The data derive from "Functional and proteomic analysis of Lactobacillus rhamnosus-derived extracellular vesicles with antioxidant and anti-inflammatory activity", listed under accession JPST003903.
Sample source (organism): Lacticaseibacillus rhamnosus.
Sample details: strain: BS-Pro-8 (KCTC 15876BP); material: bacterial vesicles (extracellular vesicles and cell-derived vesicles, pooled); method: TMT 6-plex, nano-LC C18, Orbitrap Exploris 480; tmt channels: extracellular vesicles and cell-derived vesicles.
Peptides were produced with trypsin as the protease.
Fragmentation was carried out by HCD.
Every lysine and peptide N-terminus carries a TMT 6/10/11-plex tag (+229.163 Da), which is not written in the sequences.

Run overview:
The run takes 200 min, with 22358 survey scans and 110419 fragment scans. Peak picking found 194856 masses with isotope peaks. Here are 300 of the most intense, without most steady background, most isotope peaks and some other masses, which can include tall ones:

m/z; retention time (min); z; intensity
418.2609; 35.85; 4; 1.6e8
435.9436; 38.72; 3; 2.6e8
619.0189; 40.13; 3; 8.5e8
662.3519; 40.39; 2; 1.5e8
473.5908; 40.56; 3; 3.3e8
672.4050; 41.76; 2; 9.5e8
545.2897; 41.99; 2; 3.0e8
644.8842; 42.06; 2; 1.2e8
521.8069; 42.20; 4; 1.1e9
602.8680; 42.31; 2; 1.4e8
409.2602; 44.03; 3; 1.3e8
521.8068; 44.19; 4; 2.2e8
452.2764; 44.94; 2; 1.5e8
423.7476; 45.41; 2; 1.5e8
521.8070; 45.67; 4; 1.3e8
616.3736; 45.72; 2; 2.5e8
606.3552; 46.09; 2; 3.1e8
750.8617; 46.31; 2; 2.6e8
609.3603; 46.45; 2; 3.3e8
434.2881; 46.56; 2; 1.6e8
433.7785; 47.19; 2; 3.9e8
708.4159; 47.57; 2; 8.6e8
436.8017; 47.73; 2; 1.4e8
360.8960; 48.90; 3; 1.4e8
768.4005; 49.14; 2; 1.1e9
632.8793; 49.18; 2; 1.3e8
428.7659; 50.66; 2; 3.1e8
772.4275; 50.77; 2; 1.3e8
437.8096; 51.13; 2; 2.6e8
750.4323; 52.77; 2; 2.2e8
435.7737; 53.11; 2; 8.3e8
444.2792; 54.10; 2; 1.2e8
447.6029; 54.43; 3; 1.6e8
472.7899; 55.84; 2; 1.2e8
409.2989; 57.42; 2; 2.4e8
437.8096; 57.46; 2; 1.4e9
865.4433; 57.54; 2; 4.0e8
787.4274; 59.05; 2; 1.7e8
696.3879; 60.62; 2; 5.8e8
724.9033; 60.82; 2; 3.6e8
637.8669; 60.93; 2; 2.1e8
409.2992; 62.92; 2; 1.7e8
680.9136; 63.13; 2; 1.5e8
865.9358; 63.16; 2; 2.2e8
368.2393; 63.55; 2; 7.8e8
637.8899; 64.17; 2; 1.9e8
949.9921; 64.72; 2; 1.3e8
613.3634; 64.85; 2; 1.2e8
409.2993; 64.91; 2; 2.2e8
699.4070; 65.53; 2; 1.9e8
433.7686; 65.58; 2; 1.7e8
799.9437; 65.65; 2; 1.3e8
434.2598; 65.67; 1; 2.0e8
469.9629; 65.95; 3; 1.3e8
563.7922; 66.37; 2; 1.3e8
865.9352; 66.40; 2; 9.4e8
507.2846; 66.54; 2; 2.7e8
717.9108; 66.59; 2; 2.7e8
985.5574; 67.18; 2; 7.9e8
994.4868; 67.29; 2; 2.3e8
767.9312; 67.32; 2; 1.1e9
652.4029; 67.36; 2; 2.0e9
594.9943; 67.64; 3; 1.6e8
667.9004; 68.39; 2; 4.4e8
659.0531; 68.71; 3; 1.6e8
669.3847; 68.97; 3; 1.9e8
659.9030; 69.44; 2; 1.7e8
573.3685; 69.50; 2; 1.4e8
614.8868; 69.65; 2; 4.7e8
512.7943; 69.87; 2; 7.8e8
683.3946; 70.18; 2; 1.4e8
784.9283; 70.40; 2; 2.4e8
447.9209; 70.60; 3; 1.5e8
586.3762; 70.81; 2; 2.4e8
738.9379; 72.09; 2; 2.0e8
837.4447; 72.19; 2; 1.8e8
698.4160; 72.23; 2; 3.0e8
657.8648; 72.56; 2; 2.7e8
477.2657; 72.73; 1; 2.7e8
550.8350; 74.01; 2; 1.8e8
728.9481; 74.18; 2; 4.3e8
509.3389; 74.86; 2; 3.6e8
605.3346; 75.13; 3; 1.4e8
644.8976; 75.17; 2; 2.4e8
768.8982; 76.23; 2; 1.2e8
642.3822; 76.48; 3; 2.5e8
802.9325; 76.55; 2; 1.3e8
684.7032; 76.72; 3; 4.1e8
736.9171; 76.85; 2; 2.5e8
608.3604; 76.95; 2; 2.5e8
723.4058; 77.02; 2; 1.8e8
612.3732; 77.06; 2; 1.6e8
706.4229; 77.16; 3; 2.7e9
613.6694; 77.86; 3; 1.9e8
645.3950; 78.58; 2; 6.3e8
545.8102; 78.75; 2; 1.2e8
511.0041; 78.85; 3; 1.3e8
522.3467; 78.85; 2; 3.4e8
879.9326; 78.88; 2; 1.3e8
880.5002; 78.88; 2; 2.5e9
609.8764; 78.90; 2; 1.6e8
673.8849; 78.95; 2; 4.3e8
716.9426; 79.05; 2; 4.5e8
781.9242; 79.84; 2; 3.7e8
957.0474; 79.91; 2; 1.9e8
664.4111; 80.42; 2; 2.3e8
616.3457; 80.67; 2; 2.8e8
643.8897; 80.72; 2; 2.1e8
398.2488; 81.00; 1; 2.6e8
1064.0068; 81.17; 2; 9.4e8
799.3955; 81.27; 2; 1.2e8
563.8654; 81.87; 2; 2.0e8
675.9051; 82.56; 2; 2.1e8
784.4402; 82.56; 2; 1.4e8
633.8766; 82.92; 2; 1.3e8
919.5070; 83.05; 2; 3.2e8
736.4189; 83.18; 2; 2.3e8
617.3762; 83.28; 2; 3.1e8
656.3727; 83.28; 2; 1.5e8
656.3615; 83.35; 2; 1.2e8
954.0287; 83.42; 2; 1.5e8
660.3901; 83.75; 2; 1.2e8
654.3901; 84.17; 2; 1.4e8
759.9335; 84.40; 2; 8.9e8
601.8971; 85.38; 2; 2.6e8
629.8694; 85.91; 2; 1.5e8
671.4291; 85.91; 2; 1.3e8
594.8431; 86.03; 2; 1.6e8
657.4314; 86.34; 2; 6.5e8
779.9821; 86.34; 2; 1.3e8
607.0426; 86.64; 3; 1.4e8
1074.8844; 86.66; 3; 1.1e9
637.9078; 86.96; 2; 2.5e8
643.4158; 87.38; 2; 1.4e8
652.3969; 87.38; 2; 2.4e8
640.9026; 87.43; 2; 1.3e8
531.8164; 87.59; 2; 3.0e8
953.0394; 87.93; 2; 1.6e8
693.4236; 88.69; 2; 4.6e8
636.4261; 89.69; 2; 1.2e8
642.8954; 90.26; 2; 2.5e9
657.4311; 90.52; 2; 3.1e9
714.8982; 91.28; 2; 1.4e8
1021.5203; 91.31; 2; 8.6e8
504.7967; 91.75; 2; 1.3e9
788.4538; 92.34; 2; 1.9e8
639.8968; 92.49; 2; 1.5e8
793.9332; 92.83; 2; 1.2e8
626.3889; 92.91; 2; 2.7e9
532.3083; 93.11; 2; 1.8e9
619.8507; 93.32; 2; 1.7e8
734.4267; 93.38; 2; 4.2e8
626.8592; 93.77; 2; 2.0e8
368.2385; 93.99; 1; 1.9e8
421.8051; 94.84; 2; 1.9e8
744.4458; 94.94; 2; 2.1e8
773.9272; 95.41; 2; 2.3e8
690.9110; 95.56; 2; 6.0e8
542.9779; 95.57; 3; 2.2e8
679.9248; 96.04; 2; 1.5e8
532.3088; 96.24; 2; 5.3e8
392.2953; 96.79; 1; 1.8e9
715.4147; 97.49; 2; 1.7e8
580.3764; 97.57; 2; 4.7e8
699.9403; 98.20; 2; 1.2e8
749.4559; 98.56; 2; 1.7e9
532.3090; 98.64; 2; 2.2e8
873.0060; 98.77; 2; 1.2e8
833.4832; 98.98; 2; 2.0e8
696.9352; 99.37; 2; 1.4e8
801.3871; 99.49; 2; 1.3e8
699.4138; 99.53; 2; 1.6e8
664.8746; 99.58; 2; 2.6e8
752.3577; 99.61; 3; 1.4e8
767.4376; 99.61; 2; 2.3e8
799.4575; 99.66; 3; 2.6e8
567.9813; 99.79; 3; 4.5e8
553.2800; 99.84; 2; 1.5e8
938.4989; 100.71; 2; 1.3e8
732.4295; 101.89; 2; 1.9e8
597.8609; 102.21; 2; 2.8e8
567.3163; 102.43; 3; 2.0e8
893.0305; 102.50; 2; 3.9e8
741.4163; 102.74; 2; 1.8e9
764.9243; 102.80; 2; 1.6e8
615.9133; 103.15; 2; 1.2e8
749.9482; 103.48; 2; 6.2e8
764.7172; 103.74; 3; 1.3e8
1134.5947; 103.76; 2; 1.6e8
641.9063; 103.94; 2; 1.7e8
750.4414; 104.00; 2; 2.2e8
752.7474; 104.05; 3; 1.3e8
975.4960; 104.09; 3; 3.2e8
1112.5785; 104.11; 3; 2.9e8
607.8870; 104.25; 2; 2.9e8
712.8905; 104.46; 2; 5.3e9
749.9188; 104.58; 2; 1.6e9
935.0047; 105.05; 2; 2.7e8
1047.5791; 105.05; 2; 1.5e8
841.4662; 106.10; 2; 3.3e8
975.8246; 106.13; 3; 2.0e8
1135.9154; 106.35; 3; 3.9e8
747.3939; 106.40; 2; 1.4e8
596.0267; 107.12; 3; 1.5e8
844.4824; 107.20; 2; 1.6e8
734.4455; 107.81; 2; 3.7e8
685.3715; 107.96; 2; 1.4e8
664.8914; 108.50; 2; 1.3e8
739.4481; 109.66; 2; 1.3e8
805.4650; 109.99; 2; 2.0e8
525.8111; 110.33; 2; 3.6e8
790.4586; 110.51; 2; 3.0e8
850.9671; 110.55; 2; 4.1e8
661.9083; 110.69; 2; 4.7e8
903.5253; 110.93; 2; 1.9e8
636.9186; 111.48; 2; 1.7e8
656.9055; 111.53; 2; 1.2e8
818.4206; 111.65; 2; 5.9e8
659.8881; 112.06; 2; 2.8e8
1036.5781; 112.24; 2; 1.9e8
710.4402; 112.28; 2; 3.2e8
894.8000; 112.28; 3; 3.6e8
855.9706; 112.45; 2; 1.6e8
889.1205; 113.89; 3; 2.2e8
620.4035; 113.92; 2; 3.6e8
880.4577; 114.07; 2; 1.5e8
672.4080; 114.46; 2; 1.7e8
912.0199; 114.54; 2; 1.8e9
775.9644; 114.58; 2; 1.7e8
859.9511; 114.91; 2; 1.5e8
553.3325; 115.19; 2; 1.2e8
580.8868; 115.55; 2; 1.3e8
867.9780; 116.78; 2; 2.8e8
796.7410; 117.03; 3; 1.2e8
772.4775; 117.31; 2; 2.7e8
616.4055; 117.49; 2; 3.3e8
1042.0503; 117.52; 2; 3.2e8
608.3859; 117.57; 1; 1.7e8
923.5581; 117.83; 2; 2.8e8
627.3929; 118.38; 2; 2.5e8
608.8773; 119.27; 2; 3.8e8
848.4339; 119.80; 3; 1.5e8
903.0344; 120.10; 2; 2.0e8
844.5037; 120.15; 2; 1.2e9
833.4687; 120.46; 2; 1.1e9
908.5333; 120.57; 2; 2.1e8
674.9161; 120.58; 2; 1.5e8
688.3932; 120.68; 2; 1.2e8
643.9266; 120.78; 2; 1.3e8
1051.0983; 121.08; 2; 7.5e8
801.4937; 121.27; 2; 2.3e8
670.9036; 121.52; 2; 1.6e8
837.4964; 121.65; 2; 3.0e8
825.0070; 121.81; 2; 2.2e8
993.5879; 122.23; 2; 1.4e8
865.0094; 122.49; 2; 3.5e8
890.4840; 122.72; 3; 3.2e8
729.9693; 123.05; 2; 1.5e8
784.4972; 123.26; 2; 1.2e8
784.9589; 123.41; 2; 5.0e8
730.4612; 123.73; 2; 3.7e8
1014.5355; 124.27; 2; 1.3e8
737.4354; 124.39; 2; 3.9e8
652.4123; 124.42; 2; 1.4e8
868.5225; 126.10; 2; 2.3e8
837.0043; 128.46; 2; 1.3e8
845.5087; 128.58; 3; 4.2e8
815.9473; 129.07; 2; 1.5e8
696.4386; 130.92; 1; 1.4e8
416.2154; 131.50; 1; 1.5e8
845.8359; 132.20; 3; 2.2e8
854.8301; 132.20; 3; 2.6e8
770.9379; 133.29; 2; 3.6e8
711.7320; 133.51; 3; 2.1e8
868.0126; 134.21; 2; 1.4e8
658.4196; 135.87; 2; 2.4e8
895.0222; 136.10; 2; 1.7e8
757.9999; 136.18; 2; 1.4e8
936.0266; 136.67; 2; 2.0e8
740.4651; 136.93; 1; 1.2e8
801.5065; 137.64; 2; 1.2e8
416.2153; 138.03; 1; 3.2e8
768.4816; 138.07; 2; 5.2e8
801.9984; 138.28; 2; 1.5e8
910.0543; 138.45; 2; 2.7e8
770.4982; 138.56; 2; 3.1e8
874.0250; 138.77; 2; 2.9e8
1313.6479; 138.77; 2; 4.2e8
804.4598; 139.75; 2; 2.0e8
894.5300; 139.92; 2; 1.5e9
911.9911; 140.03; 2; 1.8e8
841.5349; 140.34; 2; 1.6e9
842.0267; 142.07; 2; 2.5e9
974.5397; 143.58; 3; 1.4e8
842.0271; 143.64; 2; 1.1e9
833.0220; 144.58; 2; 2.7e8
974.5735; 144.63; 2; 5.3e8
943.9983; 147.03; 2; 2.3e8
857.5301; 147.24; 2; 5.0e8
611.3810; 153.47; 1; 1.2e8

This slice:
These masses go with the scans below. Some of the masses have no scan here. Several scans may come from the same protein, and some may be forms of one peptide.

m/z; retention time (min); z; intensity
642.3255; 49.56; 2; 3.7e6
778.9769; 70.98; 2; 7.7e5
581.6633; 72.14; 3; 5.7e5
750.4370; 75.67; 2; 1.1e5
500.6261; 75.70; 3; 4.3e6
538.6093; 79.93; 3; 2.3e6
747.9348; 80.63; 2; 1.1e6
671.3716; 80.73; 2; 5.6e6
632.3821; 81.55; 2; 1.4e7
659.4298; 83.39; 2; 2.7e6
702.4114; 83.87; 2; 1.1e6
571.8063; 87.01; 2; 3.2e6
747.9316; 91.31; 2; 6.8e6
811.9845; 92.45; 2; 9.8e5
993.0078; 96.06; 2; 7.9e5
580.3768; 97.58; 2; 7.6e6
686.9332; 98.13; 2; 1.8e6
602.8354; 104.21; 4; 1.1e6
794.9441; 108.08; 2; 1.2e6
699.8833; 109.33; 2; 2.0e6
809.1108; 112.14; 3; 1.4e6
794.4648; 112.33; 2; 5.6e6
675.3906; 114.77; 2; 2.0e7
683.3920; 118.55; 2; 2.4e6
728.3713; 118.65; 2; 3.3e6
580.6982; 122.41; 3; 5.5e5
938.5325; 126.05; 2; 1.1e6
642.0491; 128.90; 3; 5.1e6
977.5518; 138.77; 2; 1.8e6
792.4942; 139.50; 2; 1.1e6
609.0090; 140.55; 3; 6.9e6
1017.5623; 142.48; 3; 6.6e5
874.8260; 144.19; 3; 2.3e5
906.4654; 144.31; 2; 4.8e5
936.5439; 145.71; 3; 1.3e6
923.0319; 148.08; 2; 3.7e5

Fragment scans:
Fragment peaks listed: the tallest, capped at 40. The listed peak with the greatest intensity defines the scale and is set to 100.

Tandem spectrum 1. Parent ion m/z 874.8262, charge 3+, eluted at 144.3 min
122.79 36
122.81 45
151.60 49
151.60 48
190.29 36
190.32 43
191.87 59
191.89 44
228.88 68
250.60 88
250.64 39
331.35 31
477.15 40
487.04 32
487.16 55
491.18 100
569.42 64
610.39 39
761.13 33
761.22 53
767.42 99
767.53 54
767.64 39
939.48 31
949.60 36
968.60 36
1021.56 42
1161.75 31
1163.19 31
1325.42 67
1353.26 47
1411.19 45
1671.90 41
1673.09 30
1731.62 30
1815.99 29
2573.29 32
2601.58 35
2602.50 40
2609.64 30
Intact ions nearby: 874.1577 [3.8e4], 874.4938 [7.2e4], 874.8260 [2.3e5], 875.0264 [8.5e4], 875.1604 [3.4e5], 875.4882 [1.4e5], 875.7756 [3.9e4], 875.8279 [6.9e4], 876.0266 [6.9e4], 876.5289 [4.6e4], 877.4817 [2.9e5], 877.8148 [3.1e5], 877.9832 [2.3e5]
Best match: no confident match

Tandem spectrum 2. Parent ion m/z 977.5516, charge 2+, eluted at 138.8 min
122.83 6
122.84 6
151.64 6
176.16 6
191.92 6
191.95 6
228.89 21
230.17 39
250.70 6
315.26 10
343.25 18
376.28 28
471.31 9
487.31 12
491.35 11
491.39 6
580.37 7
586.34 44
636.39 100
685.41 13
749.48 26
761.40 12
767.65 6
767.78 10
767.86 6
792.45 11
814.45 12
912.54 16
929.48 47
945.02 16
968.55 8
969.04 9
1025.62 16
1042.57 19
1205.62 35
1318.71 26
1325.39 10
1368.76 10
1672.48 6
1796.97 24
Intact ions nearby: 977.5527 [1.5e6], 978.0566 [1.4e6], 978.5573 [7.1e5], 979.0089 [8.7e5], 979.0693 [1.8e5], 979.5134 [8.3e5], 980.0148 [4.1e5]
Best match: LQDVEDIYLPYK (99%)
Protein: RNA-binding transcriptional accessory protein (HWN39_01960, A0A7Y7QDS9)
Identified fragments: 636.39 y3, 929.48 b6, 586.34 b3, 230.17 whole tag, 1205.62 b8, 376.28 y1, 1318.71 b9, 749.48 y4, 1042.57 b7, 343.25 b1, 912.54 y5, 1025.62 y6, 685.41 b4, 814.45 b5, 315.26 a1, 1368.76 y9, 471.31 b2, 969.04 precursor-NH3++, 968.55 precursor-H2O++

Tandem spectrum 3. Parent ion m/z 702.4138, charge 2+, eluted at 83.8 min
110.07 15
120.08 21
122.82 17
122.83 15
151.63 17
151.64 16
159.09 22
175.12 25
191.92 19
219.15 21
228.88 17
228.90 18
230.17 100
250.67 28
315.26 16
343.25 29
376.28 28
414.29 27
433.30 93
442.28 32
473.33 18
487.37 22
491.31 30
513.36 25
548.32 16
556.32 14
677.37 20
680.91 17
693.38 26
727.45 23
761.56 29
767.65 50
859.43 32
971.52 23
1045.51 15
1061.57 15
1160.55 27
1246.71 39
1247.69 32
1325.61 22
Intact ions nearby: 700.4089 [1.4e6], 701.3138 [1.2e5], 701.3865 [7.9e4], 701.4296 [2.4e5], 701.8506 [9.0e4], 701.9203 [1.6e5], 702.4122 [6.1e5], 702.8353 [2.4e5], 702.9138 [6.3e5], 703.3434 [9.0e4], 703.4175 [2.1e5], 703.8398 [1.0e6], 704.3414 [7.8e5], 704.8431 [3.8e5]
Best match: LAVVDEN[+0.9840]GK (99%)
Protein: RNA-binding transcriptional accessory protein (HWN39_01960, A0A7Y7QDS9)
Identified fragments: 230.17 whole tag, 433.30 y2, 343.25 b1, 376.28 y1, 414.29 b2, 513.36 b3, 727.45 b5, 971.52 b7, 677.37 y4, 315.26 a1, 548.32 y3, 1061.57 y8

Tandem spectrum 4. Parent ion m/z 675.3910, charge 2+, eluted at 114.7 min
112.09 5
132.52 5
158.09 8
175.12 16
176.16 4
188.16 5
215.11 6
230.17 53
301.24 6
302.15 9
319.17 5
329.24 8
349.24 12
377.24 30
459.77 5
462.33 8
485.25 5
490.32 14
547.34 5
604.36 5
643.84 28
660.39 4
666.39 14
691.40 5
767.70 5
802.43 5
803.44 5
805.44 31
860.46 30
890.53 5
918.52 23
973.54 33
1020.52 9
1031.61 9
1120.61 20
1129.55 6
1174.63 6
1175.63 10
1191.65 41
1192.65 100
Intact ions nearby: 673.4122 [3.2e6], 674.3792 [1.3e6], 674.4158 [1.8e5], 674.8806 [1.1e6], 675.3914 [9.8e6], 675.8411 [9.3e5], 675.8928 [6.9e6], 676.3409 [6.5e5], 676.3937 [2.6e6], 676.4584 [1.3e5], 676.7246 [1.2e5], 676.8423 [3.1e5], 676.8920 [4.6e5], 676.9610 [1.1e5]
Best match: FLGGSNLLSGR (99%)
Protein: Polysaccharide pyruvyl transferase family protein (wzm, Q58Z02)
Identified fragments: 230.17 whole tag, 973.54 y10, 805.44 b6, 860.46 y9, 377.24 b1, 918.52 b7, 175.12 y1, 666.39 precursor-H2O++, 490.32 b2, 349.24 a1, 1031.61 b8, 302.15 y3-NH3, 158.09 y1-NH3, 462.33 a2, 215.11 y2-NH3, 691.40 b5, 547.34 b3, 112.09 imm(R-NH3), 319.17 y3, 803.44 y8, 604.36 b4, 890.53 a7

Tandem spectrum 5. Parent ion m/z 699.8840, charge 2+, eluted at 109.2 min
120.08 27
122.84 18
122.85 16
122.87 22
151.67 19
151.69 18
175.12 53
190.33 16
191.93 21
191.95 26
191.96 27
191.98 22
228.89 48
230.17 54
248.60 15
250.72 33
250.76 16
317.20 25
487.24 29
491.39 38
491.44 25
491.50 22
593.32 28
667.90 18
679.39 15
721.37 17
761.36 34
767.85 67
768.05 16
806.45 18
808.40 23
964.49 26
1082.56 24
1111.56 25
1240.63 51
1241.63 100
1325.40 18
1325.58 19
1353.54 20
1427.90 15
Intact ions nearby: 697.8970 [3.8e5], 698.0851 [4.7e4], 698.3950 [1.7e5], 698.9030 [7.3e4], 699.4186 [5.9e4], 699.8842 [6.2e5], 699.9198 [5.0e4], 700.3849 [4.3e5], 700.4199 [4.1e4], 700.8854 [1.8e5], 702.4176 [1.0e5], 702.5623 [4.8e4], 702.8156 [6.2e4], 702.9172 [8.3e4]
Best match: SFEQSVGFLR (99%)
Protein: RNA-binding transcriptional accessory protein (HWN39_01960, A0A7Y7QDS9)
Identified fragments: 230.17 whole tag, 175.12 y1, 593.32 b3, 120.08 imm(F), 964.49 b7, 317.20 b1, 1111.56 b8, 1082.56 y9, 808.40 b5, 806.45 y7, 721.37 b4

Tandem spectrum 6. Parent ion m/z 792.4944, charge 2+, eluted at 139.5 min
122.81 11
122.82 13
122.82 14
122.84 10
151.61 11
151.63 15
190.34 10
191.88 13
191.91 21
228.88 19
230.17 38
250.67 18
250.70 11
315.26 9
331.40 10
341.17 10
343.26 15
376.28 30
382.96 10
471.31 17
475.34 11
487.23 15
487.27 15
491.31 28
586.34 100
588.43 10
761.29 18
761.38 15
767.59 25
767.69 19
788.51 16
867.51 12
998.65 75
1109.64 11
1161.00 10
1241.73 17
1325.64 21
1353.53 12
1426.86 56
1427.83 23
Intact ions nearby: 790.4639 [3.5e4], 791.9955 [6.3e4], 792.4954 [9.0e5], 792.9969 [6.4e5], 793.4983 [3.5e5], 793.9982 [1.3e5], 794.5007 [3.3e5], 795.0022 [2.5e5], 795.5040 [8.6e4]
Best match: LQDPLAELVK (99%)
Protein: RNA-binding transcriptional accessory protein (HWN39_01960, A0A7Y7QDS9)
Identified fragments: 586.34 b3, 998.65 y7, 230.17 whole tag, 376.28 y1, 471.31 b2, 1241.73 y9, 788.51 y5, 343.26 b1, 867.51 b6, 1109.64 b8, 475.34 y2, 588.43 y3, 315.26 a1

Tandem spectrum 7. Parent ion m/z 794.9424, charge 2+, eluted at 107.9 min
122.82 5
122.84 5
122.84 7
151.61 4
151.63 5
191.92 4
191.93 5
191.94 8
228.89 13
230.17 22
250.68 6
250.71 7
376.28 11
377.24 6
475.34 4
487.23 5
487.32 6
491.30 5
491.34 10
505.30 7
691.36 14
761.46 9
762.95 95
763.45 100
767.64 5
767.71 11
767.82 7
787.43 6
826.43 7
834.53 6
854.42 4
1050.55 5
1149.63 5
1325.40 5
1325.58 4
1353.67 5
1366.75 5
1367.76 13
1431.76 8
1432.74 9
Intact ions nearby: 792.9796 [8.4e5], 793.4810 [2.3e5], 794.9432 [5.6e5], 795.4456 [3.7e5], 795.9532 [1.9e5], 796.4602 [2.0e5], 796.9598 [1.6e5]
Best match: FQADYM[+15.9949]LVK (85%)
Protein: Amino acid permease (BWR10_02520, A0A508YTE4)
Identified fragments: 763.45 precursor-CH4SO++ M+1, 762.95 precursor-CH4SO++, 230.17 whole tag, 691.36 b4, 376.28 y1, 826.43 a5, 505.30 b2, 377.24 b1, 834.53 y5-CH4SO, 1050.55 b7-CH4SO, 475.34 y2, 854.42 b5

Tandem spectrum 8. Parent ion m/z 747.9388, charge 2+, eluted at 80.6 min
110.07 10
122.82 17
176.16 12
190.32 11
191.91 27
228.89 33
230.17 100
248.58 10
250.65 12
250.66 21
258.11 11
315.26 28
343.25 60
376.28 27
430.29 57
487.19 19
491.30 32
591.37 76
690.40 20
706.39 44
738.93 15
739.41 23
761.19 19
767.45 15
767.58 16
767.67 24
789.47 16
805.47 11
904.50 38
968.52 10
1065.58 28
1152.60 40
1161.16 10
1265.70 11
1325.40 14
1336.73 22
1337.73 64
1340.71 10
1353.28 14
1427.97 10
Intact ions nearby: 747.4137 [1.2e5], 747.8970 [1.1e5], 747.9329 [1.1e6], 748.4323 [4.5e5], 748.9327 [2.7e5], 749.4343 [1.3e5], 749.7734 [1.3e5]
Best match: ISPYVN[+0.9840]NTK (90%)
Protein: Amino acid permease (BWR10_02520, A0A508YTE4)
Identified fragments: 230.17 whole tag, 591.37 y3, 343.25 b1, 430.29 b2, 706.39 y4, 1152.60 y8, 904.50 b6, 315.26 a1, 1065.58 y7, 376.28 y1, 739.41 precursor-NH3++, 690.40 b4, 789.47 b5, 738.93 precursor-H2O++, 805.47 y5, 968.52 y6

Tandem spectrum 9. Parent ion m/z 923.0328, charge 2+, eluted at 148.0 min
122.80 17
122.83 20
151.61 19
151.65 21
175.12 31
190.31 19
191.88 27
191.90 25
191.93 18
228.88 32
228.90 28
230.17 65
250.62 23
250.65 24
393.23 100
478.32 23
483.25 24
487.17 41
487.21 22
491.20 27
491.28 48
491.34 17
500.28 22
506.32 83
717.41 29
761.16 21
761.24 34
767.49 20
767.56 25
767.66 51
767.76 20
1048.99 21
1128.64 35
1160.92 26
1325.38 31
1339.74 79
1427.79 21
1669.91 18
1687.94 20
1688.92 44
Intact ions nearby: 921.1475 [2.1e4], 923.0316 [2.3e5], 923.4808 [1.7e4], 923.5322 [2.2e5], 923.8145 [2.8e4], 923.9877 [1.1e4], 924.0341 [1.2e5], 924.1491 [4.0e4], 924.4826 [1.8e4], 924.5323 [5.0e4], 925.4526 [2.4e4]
Best match: YLPNPFGLTIPVER (80%)
Protein: Uncharacterized protein (E6L36_11150, A0A508Z9J4), if the peptide is right
Identified fragments: 393.23 b1, 506.32 b2, 1339.74 y12, 230.17 whole tag, 1128.64 y10, 175.12 y1, 717.41 b4, 483.25 y4-NH3, 478.32 a2, 500.28 y4

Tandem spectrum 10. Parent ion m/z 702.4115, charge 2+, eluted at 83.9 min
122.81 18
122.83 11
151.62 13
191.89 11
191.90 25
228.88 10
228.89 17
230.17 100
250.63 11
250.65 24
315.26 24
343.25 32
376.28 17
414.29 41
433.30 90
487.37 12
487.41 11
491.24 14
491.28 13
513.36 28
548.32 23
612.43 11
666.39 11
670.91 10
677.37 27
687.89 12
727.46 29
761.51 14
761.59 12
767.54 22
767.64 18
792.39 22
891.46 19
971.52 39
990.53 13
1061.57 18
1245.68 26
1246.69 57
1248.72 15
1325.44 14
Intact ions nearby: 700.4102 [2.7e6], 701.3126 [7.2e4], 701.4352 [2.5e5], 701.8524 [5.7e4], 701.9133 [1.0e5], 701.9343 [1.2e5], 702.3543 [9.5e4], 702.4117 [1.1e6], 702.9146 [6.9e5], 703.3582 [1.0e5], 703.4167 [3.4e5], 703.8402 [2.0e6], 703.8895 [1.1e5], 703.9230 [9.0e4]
Same precursor as scan 3 and at about the same time. Recurring here: scan 3's b3, b5, b7, y1, y2, y3, y4 and y8.
Best match: LAVVDEN[+0.9840]GK (99%)
Protein: RNA-binding transcriptional accessory protein (HWN39_01960, A0A7Y7QDS9)
Identified fragments: 230.17 whole tag, 433.30 y2, 414.29 b2, 971.52 b7, 343.25 b1, 727.46 b5, 513.36 b3, 677.37 y4, 315.26 a1, 548.32 y3, 792.39 y5, 891.46 y6, 1061.57 y8, 376.28 y1, 990.53 y7, 612.43 b4

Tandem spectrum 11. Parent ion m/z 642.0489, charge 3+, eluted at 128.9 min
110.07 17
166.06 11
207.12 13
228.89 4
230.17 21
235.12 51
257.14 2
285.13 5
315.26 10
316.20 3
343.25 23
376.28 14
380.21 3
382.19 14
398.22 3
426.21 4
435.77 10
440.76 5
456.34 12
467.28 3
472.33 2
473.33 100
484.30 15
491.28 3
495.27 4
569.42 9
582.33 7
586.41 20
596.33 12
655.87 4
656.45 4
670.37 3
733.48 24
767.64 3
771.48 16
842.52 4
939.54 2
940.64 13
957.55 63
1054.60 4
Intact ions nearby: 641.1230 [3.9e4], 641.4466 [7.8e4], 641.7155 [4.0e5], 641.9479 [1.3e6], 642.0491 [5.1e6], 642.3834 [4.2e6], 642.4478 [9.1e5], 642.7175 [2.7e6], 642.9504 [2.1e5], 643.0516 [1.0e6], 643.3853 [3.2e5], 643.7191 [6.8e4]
Best match: ILLSDADPHFIPK (99%)
Protein: Amino acid permease (BWR10_02520, A0A508YTE4)
Identified fragments: 473.33 y2, 957.55 b7, 235.12 int PH, 733.48 y4, 343.25 b1, 230.17 whole tag, 586.41 y3, 110.07 imm(H), 771.48 b5, 484.30 y6++, 382.19 int PHF, 376.28 y1, 207.12 int PH-CO, 596.33 b9++, 456.34 b2, 315.26 a1, 435.77 y5++, 569.42 b3, 285.13 int HF, 842.52 b6, 495.27 int PHFI, 656.45 b4, 1054.60 b8, 398.22 int HFI, 939.54 b7-H2O, 257.14 int HF-CO

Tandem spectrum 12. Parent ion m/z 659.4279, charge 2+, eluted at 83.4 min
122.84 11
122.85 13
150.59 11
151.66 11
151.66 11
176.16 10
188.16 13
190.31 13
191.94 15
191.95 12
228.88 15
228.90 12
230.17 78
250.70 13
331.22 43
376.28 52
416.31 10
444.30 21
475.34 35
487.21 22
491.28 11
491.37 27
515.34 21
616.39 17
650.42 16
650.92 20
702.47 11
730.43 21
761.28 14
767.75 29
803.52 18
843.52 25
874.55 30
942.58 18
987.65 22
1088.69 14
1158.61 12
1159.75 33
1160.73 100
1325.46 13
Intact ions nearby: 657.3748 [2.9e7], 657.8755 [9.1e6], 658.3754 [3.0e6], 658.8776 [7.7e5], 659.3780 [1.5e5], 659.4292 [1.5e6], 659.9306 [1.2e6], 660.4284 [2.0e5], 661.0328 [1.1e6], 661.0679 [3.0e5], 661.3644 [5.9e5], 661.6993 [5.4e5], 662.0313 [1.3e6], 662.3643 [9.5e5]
Best match: TIATNIVK (99%)
Protein: RNA-binding transcriptional accessory protein (HWN39_01960, A0A7Y7QDS9)
Identified fragments: 230.17 whole tag, 376.28 y1, 331.22 b1, 475.34 y2, 874.55 y6, 843.52 b6, 987.65 y7, 515.34 b3, 730.43 b5, 444.30 b2, 650.92 precursor-NH3++, 803.52 y5, 942.58 b7, 616.39 b4, 650.42 precursor-H2O++, 702.47 y4, 416.31 a2

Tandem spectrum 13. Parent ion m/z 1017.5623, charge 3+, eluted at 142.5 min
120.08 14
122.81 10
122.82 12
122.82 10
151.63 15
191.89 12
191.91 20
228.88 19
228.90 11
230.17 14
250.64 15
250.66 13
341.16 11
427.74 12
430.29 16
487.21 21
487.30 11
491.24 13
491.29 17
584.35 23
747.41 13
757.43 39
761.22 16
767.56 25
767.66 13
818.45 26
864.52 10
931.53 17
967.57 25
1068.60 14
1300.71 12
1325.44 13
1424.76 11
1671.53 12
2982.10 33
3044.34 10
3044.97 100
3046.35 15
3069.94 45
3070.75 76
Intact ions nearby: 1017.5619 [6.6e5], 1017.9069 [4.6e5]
Best match: VTPTEPLFGQIGGVELNHLAYPAQLR with an M+1 precursor (80%); or VTPTEPLFGQ[+0.9840]IGGVELNHLAYPAQLR (10%)
Protein: 23S rRNA (Uracil(1939)-C(5))-methyltransferase RlmD (rlmD, A0A7Y7QFG6)
Identified fragments under the best match: 757.43 b5, 818.45 y7, 967.57 b7, 584.35 y5, 931.53 y8, 430.29 b2, 1068.60 y9, 120.08 imm(F), 230.17 whole tag, 747.41 y6, 1424.76 y12, 487.30 y4

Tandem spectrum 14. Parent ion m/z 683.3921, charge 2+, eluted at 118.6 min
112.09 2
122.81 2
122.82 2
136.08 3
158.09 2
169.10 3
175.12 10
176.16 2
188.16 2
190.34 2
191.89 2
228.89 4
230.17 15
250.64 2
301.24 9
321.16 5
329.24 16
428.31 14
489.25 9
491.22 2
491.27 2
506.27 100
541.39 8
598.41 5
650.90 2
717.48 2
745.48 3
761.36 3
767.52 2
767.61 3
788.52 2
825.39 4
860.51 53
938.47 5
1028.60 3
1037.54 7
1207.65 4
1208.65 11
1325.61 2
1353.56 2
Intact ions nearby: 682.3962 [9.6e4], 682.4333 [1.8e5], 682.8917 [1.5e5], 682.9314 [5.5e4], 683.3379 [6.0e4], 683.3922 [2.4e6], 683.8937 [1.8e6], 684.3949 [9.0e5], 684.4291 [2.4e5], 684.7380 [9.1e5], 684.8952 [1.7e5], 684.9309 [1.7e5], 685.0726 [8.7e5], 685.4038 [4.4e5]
Best match: VVLGFDPAYR (99%)
Protein: RNA-binding transcriptional accessory protein (HWN39_01960, A0A7Y7QDS9)
Identified fragments: 506.27 y4, 860.51 b6, 329.24 b1, 230.17 whole tag, 428.31 b2, 175.12 y1, 301.24 a1, 489.25 y4-NH3, 541.39 b3, 1037.54 y9, 598.41 b4, 321.16 y2-NH3, 938.47 y8, 825.39 y7, 169.10 int PA, 136.08 imm(Y), 745.48 b5, 1028.60 b8, 158.09 y1-NH3, 112.09 imm(R-NH3), 717.48 a5

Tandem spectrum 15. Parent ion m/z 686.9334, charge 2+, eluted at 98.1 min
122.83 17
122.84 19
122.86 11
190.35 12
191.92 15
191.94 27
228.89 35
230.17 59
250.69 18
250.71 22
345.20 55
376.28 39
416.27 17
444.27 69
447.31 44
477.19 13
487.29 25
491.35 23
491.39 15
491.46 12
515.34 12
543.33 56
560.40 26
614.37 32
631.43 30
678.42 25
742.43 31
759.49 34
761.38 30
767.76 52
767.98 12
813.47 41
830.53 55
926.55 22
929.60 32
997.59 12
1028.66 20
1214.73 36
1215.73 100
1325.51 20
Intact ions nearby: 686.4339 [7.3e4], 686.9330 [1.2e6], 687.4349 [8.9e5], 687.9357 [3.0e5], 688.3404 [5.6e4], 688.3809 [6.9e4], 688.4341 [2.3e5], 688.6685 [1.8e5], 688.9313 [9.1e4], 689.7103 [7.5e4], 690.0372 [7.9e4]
Best match: DVVAQALAK (99%)
Protein: 23S rRNA (Uracil(1939)-C(5))-methyltransferase RlmD (rlmD, A0A7Y7QFG6)
Identified fragments: 444.27 b2, 230.17 whole tag, 543.33 b3, 345.20 b1, 830.53 y6, 447.31 y2, 813.47 b6, 376.28 y1, 759.49 y5, 929.60 y7, 614.37 b4, 742.43 b5, 631.43 y4, 560.40 y3, 678.42 precursor-NH3++, 926.55 b7, 1028.66 y8, 416.27 a2, 997.59 b8, 515.34 a3

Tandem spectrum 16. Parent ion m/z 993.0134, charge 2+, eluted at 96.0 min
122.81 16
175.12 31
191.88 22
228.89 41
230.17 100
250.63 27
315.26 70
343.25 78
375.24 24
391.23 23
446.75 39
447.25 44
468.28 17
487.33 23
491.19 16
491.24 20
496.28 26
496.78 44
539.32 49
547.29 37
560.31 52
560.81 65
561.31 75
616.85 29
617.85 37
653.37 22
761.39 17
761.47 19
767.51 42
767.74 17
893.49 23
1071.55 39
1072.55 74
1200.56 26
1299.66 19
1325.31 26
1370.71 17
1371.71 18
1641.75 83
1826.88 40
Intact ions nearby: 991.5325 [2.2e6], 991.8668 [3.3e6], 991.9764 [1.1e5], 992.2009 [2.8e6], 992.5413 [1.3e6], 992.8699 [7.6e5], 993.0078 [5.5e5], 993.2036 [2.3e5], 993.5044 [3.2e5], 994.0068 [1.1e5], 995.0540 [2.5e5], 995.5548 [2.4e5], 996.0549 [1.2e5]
Best match: LPTQDQYEYLQSGGR with an M+1 precursor (55%)
Protein: Uncharacterized protein (E6L36_11150, A0A508Z9J4), if the peptide is right
Identified fragments: 230.17 whole tag, 1641.75 y14, 343.25 b1, 315.26 a1, 175.12 y1, 1200.56 y10

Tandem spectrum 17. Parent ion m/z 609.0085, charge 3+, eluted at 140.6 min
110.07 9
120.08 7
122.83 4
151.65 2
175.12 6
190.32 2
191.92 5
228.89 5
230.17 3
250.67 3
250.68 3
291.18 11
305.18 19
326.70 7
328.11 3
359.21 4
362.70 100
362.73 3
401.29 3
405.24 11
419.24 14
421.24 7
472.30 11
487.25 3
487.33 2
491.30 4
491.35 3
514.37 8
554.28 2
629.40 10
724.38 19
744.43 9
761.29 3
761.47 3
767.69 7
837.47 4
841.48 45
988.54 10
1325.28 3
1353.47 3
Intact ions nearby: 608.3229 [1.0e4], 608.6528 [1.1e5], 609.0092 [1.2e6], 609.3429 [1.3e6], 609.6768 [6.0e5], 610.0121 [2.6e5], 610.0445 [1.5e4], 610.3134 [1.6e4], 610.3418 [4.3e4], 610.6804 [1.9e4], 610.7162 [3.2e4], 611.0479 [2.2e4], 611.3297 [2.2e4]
Best match: ELHDLFPDDLLIR (99%)
Protein: Polysaccharide pyruvyl transferase family protein (wzm, Q58Z02)
Identified fragments: 362.70 b4++, 841.48 y7, 305.18 b3++, 724.38 b4, 419.24 b5++, 472.30 b2, 988.54 y8, 629.40 y5, 110.07 imm(H), 744.43 y6, 514.37 y4, 421.24 y7++, 120.08 imm(F), 175.12 y1, 359.21 b1, 837.47 b5, 230.17 whole tag, 328.11 int PDD, 401.29 y3, 554.28 int PDDLL

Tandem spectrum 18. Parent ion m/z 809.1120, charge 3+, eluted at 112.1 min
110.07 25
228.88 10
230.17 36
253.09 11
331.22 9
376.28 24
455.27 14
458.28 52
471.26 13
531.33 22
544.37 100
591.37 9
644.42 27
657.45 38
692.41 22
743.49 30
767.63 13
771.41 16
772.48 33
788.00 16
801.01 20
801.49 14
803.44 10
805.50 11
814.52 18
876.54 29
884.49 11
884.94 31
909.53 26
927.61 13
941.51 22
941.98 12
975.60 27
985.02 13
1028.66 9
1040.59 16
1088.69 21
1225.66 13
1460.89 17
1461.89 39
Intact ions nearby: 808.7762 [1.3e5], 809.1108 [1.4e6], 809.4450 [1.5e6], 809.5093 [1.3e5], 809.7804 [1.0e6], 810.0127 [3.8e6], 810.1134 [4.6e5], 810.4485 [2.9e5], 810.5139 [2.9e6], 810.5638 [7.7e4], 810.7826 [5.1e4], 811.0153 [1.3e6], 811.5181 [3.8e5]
Best match: IDPESIGVGQYQHDLPAK (99%)
Protein: RNA-binding transcriptional accessory protein (HWN39_01960, A0A7Y7QDS9)
Identified fragments: 544.37 y3, 458.28 b2, 657.45 y4, 230.17 whole tag, 772.48 y5, 884.94 b14++, 909.53 y6, 110.07 imm(H), 376.28 y1, 941.51 b7, 1040.59 b8, 771.41 b5, 455.27 y6++, 1225.66 b10, 253.09 int HD, 884.49 b6, 803.44 precursor-NH3+++
Further peaks fit a co-eluting peptide: TTVIVAITNTK, charge 2, m/z 810.01; its peaks: 531.33 b3, 591.37 y3, 644.42 b4, 692.41 y4, 743.49 b5, 805.50 y5, 814.52 b6, 876.54 y6, 927.61 b7, 975.60 y7, 1028.66 b8, 1088.69 y8

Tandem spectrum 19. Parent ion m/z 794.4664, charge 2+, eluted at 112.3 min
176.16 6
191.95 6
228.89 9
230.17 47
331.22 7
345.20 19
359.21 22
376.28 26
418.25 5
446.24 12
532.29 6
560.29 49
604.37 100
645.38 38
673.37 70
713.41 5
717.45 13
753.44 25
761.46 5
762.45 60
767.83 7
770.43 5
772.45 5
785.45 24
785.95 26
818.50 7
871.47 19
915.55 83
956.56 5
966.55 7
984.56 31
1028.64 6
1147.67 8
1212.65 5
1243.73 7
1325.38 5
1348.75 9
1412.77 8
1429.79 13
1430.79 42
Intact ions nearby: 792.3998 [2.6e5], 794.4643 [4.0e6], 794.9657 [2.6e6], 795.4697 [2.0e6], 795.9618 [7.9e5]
Best match: DTNLPTLPMK (99%)
Protein: Polysaccharide pyruvyl transferase family protein (wzm, Q58Z02)
Identified fragments: 604.37 y3, 915.55 y6, 673.37 b4, 560.29 b3, 230.17 whole tag, 645.38 a4, 984.56 b7, 376.28 y1, 785.95 precursor-NH3++, 871.47 b6, 345.20 b1, 717.45 y4, 446.24 b2, 818.50 y5, 966.55 b7-H2O, 1243.73 y9, 1028.64 y7, 532.29 a3, 956.56 a7, 418.25 a2, 1212.65 b9, 770.43 b5

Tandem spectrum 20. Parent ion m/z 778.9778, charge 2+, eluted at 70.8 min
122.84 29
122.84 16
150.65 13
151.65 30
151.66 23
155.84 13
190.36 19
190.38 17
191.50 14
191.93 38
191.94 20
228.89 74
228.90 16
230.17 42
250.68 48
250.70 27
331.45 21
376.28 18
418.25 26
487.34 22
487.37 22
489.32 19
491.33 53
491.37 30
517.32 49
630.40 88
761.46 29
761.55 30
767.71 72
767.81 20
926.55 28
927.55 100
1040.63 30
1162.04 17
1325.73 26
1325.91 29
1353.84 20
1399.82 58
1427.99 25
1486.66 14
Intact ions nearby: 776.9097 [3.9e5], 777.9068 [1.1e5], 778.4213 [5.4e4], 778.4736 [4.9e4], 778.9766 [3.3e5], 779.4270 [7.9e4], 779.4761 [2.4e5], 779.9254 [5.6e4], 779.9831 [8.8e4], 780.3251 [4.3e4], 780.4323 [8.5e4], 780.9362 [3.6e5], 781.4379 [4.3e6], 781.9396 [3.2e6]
Best match: STVLPAQPSAK (65%)
Protein: Uncharacterized protein (E6L36_11150, A0A508Z9J4), if the peptide is right
Identified fragments: 927.55 y7, 630.40 b4, 517.32 b3, 230.17 whole tag, 1040.63 y8, 926.55 b7, 418.25 b2, 489.32 a3, 376.28 y1

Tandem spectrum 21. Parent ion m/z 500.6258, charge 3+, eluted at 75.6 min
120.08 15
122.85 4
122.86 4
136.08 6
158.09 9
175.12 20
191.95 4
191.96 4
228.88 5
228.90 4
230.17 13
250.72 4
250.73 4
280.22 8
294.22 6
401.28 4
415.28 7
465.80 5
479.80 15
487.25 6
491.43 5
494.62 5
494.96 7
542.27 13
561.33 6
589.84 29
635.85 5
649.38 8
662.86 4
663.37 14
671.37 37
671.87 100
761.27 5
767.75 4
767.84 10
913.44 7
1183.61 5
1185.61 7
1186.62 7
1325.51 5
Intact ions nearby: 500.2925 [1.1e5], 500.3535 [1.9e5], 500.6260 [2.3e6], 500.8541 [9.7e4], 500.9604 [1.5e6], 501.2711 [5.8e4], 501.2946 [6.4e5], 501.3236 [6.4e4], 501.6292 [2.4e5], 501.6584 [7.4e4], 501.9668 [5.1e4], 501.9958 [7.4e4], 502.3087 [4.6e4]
Best match: KLEEYGFR (99%)
Protein: Polysaccharide pyruvyl transferase family protein (wzm, Q58Z02)
Identified fragments: 589.84 b6++, 175.12 y1, 479.80 b4++, 120.08 imm(F), 663.37 b7++, 542.27 y4, 230.17 whole tag, 158.09 y1-NH3, 494.96 precursor-H2O+++ M+1, 415.28 b3++, 913.44 y7, 294.22 b1++, 561.33 b5++, 136.08 imm(Y), 494.62 precursor-H2O+++

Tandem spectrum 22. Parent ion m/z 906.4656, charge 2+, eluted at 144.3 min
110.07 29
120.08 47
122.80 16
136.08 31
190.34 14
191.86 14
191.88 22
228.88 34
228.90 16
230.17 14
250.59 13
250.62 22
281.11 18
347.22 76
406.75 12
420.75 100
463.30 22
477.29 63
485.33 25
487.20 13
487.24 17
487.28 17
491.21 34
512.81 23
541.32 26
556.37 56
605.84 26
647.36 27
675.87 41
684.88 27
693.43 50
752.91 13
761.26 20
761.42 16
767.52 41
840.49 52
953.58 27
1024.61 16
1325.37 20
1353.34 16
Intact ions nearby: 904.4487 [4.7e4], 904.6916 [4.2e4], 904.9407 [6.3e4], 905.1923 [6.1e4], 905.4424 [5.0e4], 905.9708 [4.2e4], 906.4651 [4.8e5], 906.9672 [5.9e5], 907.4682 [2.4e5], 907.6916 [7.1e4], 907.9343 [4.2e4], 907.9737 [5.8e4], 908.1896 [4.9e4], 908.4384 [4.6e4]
Best match: AALAHFIAGETGYFD (99%)
Protein: NUDIX domain-containing protein (CYJ91_06895, A0A249DH99)
Identified fragments: 477.29 b7++, 556.37 b4, 840.49 b6, 693.43 b5, 120.08 imm(F), 675.87 b12-H2O++, 136.08 imm(Y), 110.07 imm(H), 684.88 b12++, 647.36 b11-H2O++, 953.58 b7, 605.84 b10++, 541.32 b9++, 485.33 b3, 512.81 b8++, 281.11 y2, 1024.61 b8, 230.17 whole tag

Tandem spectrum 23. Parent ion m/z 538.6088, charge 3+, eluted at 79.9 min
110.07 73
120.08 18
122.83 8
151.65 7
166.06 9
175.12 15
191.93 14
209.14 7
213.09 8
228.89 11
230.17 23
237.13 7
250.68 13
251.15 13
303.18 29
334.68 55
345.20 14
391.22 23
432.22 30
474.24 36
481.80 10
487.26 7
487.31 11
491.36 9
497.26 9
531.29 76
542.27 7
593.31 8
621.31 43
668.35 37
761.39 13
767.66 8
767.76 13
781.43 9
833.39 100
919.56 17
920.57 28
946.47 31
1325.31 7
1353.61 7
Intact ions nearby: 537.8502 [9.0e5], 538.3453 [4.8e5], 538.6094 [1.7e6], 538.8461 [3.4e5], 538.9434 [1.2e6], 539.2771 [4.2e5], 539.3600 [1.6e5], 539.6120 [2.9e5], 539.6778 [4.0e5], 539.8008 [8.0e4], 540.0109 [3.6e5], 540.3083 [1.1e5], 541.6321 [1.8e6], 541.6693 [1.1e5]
Best match: DEFPDLHVEQR (99%)
Protein: RNA-binding transcriptional accessory protein (HWN39_01960, A0A7Y7QDS9)
Identified fragments: 833.39 b5, 531.29 y4, 110.07 imm(H), 334.68 y5++, 621.31 b3, 668.35 y5, 474.24 b2, 946.47 b6, 432.22 y3, 303.18 y2, 230.17 whole tag, 391.22 y6++, 120.08 imm(F), 175.12 y1, 345.20 b1, 251.15 int LH, 781.43 y6, 497.26 y8++, 213.09 int PD, 593.31 a3, 542.27 b7++, 237.13 int HV, 209.14 int HV-CO

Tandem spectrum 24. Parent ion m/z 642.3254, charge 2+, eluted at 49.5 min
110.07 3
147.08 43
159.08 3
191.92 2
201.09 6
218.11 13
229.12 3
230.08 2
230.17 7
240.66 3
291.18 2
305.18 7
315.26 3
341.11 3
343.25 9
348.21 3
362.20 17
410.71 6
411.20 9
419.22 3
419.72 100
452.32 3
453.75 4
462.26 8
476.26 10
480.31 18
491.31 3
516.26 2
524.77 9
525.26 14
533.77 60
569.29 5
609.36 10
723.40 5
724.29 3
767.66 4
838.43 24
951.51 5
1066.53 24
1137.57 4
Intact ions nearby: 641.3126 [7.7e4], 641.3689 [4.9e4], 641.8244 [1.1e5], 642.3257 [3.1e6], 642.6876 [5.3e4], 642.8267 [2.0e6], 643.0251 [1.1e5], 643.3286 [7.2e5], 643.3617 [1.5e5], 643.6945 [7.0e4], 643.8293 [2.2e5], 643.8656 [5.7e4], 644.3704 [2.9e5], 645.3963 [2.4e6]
Best match: LHENDLDAQ (99%)
Protein: Amino acid permease (BWR10_02520, A0A508YTE4)
Identified fragments: 419.72 b5++, 533.77 b7++, 147.08 y1, 1066.53 b7, 838.43 b5, 480.31 b2, 362.20 b4++, 525.26 b7-NH3++, 218.11 y2, 609.36 b3, 476.26 b6++, 343.25 b1, 411.20 b5-NH3++, 524.77 b7-H2O++, 230.17 whole tag, 201.09 y2-NH3, 410.71 b5-H2O++, 951.51 b6, 569.29 b8++, 723.40 b4, 1137.57 b8, 110.07 imm(H), 452.32 a2, 229.12 int DL, 315.26 a1, 230.08 int ND

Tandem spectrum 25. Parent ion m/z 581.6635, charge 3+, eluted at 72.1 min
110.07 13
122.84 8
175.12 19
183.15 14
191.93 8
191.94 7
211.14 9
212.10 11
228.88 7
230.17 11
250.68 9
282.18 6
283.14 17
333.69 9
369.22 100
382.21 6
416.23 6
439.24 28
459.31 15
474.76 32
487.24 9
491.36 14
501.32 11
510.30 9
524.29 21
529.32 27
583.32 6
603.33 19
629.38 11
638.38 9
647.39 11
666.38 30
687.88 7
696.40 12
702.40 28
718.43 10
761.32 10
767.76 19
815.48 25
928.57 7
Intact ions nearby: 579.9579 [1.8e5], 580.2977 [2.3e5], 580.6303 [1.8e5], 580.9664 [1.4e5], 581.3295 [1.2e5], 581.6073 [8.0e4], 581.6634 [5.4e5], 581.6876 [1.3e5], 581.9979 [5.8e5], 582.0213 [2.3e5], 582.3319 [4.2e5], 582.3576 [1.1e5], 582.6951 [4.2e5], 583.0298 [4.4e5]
Best match: EGIHPNAVIVDPPR (99%)
Protein: 23S rRNA (Uracil(1939)-C(5))-methyltransferase RlmD (rlmD, A0A7Y7QFG6)
Identified fragments: 369.22 y3, 474.76 b7++, 666.38 b4, 439.24 b6++, 529.32 b3, 524.29 b8++, 175.12 y1, 283.14 int PNA, 110.07 imm(H), 696.40 y6, 212.10 int PN, 501.32 a3, 230.17 whole tag, 333.69 b4++, 638.38 a4, 687.88 b11++, 382.21 int PNAV, 583.32 y5, 416.23 b2

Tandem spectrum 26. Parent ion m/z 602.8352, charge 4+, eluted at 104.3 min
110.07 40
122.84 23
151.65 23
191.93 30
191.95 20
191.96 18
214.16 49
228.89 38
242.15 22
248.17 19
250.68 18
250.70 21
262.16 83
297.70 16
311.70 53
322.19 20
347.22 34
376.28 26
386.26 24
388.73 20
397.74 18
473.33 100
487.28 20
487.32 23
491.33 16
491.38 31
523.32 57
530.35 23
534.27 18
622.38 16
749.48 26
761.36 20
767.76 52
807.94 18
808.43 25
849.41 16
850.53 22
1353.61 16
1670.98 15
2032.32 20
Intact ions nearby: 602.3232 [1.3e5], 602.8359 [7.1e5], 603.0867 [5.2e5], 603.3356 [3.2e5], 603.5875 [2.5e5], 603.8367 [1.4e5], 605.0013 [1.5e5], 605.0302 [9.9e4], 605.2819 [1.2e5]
Best match: GVHVATPNMGDIHTYLPK (99%)
Protein: Amino acid permease (BWR10_02520, A0A508YTE4)
Identified fragments: 473.33 y2, 262.16 b3++, 523.32 b3, 311.70 b4++, 110.07 imm(H), 347.22 b5++, 376.28 y1, 749.48 y4, 808.43 y12++ M+1, 386.26 b2, 850.53 y5, 388.73 b6-H2O++, 807.94 y12++, 397.74 b6++, 622.38 b4

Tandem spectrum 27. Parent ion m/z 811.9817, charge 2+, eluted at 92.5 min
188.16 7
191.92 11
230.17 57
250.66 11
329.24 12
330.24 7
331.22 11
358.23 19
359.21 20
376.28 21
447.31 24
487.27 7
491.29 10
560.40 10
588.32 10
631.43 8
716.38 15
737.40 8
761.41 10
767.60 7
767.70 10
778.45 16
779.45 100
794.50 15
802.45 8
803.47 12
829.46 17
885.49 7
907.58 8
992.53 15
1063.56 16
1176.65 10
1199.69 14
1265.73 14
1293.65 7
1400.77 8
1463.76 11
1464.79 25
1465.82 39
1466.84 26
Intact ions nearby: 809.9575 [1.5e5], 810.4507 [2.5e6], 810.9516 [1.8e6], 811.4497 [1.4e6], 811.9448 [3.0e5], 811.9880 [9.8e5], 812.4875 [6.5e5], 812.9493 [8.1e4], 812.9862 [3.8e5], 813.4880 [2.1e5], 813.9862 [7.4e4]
Best match: QTEQLYAIAK (99%)
Protein: 23S rRNA (Uracil(1939)-C(5))-methyltransferase RlmD (rlmD, A0A7Y7QFG6)
Identified fragments: 230.17 whole tag, 447.31 y2, 376.28 y1, 358.23 b1, 829.46 b5, 1063.56 b7, 716.38 b4, 794.50 y5, 992.53 b6, 1265.73 y9, 803.47 precursor-NH3++, 1176.65 b8, 588.32 b3, 560.40 y3, 631.43 y4, 907.58 y6, 330.24 a1

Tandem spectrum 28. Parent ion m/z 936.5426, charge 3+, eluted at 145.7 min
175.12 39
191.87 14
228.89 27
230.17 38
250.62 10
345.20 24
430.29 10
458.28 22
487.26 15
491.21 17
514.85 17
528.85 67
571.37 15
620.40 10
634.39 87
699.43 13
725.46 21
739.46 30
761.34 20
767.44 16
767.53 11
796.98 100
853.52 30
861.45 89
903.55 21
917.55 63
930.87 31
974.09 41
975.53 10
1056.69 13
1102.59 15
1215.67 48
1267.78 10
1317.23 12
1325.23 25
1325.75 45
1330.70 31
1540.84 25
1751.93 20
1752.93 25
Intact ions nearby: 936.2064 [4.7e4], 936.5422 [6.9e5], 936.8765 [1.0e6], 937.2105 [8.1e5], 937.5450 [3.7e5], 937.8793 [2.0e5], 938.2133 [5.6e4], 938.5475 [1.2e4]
Best match: DIIQKPNPIDLQIPFAEIER (99%)
Protein: Polysaccharide pyruvyl transferase family protein (wzm, Q58Z02)
Identified fragments: 796.98 b10++, 861.45 y7, 634.39 b7++, 528.85 b5++, 917.55 b12++, 1215.67 y10, 974.09 b13++, 175.12 y1, 230.17 whole tag, 1330.70 y11, 930.87 precursor-NH3+++, 739.46 b9++, 853.52 b11++, 1752.93 y15 M+1, 1540.84 y13, 345.20 b1, 458.28 b2, 1751.93 y15, 1102.59 y9, 571.37 b3, 699.43 b4, 1056.69 b5, 430.29 a2, 1267.78 b7

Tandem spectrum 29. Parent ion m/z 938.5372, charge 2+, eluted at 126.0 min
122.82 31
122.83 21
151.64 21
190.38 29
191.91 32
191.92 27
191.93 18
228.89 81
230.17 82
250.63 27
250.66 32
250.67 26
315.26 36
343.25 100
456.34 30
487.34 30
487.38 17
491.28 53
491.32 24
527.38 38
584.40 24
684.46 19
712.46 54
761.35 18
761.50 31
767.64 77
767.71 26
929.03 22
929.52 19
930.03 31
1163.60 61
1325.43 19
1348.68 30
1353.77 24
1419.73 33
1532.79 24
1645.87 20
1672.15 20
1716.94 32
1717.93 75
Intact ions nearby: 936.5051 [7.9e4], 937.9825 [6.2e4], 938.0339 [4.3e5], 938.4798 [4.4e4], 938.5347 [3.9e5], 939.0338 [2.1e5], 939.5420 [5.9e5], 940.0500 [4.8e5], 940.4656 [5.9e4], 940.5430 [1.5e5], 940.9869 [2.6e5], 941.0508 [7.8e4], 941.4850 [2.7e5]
Best match: LLAGQPYIQETLSGR with an M+1 precursor (80%)
Protein: 23S rRNA (Uracil(1939)-C(5))-methyltransferase RlmD (rlmD, A0A7Y7QFG6), if the peptide is right
Identified fragments: 343.25 b1, 230.17 whole tag, 1163.60 y10, 712.46 b5, 527.38 b3, 315.26 a1, 1419.73 y13, 930.03 precursor-NH3++ M+1, 1348.68 y12, 456.34 b2, 1532.79 y14, 584.40 b4, 929.03 precursor-H2O++, 929.52 precursor-NH3++, 684.46 a5

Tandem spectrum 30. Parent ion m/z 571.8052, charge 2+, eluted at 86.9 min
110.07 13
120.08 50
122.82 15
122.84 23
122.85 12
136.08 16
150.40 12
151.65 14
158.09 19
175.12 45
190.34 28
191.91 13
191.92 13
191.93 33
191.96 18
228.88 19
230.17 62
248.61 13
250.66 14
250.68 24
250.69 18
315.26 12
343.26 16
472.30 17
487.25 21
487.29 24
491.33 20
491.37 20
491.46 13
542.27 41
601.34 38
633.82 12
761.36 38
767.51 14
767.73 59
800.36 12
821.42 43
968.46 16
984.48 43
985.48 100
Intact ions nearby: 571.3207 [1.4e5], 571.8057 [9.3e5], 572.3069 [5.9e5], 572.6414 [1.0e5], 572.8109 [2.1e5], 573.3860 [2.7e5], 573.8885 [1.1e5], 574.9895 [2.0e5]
Best match: LEEYGFR (70%)
Protein: Polysaccharide pyruvyl transferase family protein (wzm, Q58Z02), if the peptide is right
Identified fragments: 230.17 whole tag, 120.08 imm(F), 175.12 y1, 821.42 b5, 542.27 y4, 601.34 b3, 158.09 y1-NH3, 472.30 b2, 343.26 b1, 136.08 imm(Y), 315.26 a1, 800.36 y6

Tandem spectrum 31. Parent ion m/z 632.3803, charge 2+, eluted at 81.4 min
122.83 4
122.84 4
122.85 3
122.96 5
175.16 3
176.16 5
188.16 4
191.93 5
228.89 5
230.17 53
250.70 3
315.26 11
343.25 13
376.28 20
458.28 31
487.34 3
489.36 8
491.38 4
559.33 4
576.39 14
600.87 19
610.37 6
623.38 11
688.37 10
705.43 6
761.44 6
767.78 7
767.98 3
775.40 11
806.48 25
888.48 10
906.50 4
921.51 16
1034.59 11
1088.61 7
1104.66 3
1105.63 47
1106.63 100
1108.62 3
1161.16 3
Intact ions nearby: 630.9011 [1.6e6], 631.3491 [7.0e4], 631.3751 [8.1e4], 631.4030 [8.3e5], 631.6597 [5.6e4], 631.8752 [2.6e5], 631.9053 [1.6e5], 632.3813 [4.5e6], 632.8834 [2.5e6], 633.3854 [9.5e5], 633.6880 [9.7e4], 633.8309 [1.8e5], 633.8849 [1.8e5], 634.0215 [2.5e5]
Best match: LDTESLK (99%)
Protein: Polysaccharide pyruvyl transferase family protein (wzm, Q58Z02)
Identified fragments: 230.17 whole tag, 458.28 b2, 806.48 y5, 376.28 y1, 921.51 y6, 576.39 y3, 343.25 b1, 623.38 precursor-H2O++, 775.40 b5, 315.26 a1, 688.37 b4, 888.48 b6, 489.36 y2, 705.43 y4, 559.33 b3

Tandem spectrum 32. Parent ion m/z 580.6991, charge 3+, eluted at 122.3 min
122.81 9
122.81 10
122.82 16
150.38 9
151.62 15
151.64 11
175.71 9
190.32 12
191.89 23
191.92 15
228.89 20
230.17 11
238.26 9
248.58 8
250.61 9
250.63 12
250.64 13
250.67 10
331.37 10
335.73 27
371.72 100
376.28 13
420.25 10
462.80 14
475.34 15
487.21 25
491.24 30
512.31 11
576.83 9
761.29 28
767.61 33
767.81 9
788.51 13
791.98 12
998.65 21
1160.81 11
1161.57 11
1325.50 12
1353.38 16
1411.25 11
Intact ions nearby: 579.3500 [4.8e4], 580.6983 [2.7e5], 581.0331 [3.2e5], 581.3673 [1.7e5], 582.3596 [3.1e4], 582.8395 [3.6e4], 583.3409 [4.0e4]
Compared with scan 6, the neutral mass is about 156.10 Da heavier. The peaks in common include that scan's y1, y2, y5 and y7.
Best match: RLQDPLAELVK (99%)
Protein: RNA-binding transcriptional accessory protein (HWN39_01960, A0A7Y7QDS9)
Identified fragments: 371.72 b4++, 998.65 y7, 475.34 y2, 376.28 y1, 788.51 y5, 230.17 whole tag, 512.31 b7++, 420.25 b5++, 576.83 b8++

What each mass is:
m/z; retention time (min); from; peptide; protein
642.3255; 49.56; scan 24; LHENDLDAQ; Amino acid permease (A0A508YTE4)
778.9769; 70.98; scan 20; STVLPAQPSAK (uncertain); Uncharacterized protein (A0A508Z9J4), if the peptide is right
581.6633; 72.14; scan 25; EGIHPNAVIVDPPR; rlmD
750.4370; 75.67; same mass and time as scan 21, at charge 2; KLEEYGFR; wzm
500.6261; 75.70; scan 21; KLEEYGFR; wzm
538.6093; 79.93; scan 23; DEFPDLHVEQR; RNA-binding transcriptional accessory protein (A0A7Y7QDS9)
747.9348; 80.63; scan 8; ISPYVN[+0.9840]NTK; Amino acid permease (A0A508YTE4)
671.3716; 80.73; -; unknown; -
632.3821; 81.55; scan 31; LDTESLK; wzm
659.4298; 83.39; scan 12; TIATNIVK; RNA-binding transcriptional accessory protein (A0A7Y7QDS9)
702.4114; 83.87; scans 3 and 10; LAVVDEN[+0.9840]GK; RNA-binding transcriptional accessory protein (A0A7Y7QDS9)
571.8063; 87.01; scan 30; LEEYGFR (uncertain); wzm, if the peptide is right
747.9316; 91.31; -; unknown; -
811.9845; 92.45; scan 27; QTEQLYAIAK; rlmD
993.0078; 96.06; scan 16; LPTQDQYEYLQSGGR with an M+1 precursor (uncertain); Uncharacterized protein (A0A508Z9J4), if the peptide is right
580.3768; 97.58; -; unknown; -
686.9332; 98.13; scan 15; DVVAQALAK; rlmD
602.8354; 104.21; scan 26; GVHVATPNMGDIHTYLPK; Amino acid permease (A0A508YTE4)
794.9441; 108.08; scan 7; FQADYM[+15.9949]LVK; Amino acid permease (A0A508YTE4)
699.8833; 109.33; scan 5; SFEQSVGFLR; RNA-binding transcriptional accessory protein (A0A7Y7QDS9)
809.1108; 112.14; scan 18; IDPESIGVGQYQHDLPAK; RNA-binding transcriptional accessory protein (A0A7Y7QDS9)
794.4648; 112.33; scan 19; DTNLPTLPMK; wzm
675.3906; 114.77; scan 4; FLGGSNLLSGR; wzm
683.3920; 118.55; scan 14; VVLGFDPAYR; RNA-binding transcriptional accessory protein (A0A7Y7QDS9)
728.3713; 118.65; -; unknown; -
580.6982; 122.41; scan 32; RLQDPLAELVK; RNA-binding transcriptional accessory protein (A0A7Y7QDS9)
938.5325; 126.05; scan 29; LLAGQPYIQETLSGR with an M+1 precursor (uncertain); rlmD, if the peptide is right
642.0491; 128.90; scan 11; ILLSDADPHFIPK; Amino acid permease (A0A508YTE4)
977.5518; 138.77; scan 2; LQDVEDIYLPYK; RNA-binding transcriptional accessory protein (A0A7Y7QDS9)
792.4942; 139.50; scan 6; LQDPLAELVK; RNA-binding transcriptional accessory protein (A0A7Y7QDS9)
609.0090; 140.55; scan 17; ELHDLFPDDLLIR; wzm
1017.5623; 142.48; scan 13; VTPTEPLFGQIGGVELNHLAYPAQLR with an M+1 precursor (uncertain); rlmD
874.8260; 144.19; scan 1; unknown; -
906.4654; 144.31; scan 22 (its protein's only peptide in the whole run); AALAHFIAGETGYFD; NUDIX domain-containing protein (A0A249DH99) (rests on one peptide)
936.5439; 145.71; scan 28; DIIQKPNPIDLQIPFAEIER; wzm
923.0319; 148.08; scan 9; YLPNPFGLTIPVER (uncertain); Uncharacterized protein (A0A508Z9J4), if the peptide is right

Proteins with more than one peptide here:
- Scans 2, 3, 5, 6, 10, 12, 14, 18, 23 and 32: 9 peptides of RNA-binding transcriptional accessory protein (HWN39_01960, A0A7Y7QDS9). These scans cover residues 98-109, 323-332, 337-345, 429-439, 447-475, 513-520 and 544-553 of its 725 residues.
- Scans 4, 17, 19, 21, 28 and 31: 6 peptides of Polysaccharide pyruvyl transferase family protein (wzm, Q58Z02). These scans cover residues 29-41, 63-73, 144-151, 163-169, 287-296 and 303-322 of its 329 residues. Scan 30 may belong here too.
- Scans 7, 8, 11, 24 and 26: 5 peptides of Amino acid permease (BWR10_02520, A0A508YTE4). These scans cover residues 182-199, 221-229, 318-330, 402-410 and 474-482 of its 482 residues.
- Scans 13, 15, 25 and 27: 4 peptides of 23S rRNA (Uracil(1939)-C(5))-methyltransferase RlmD (rlmD, A0A7Y7QFG6). These scans cover residues 71-96, 100-108, 293-302 and 376-389 of its 455 residues. Scan 29 may belong here too.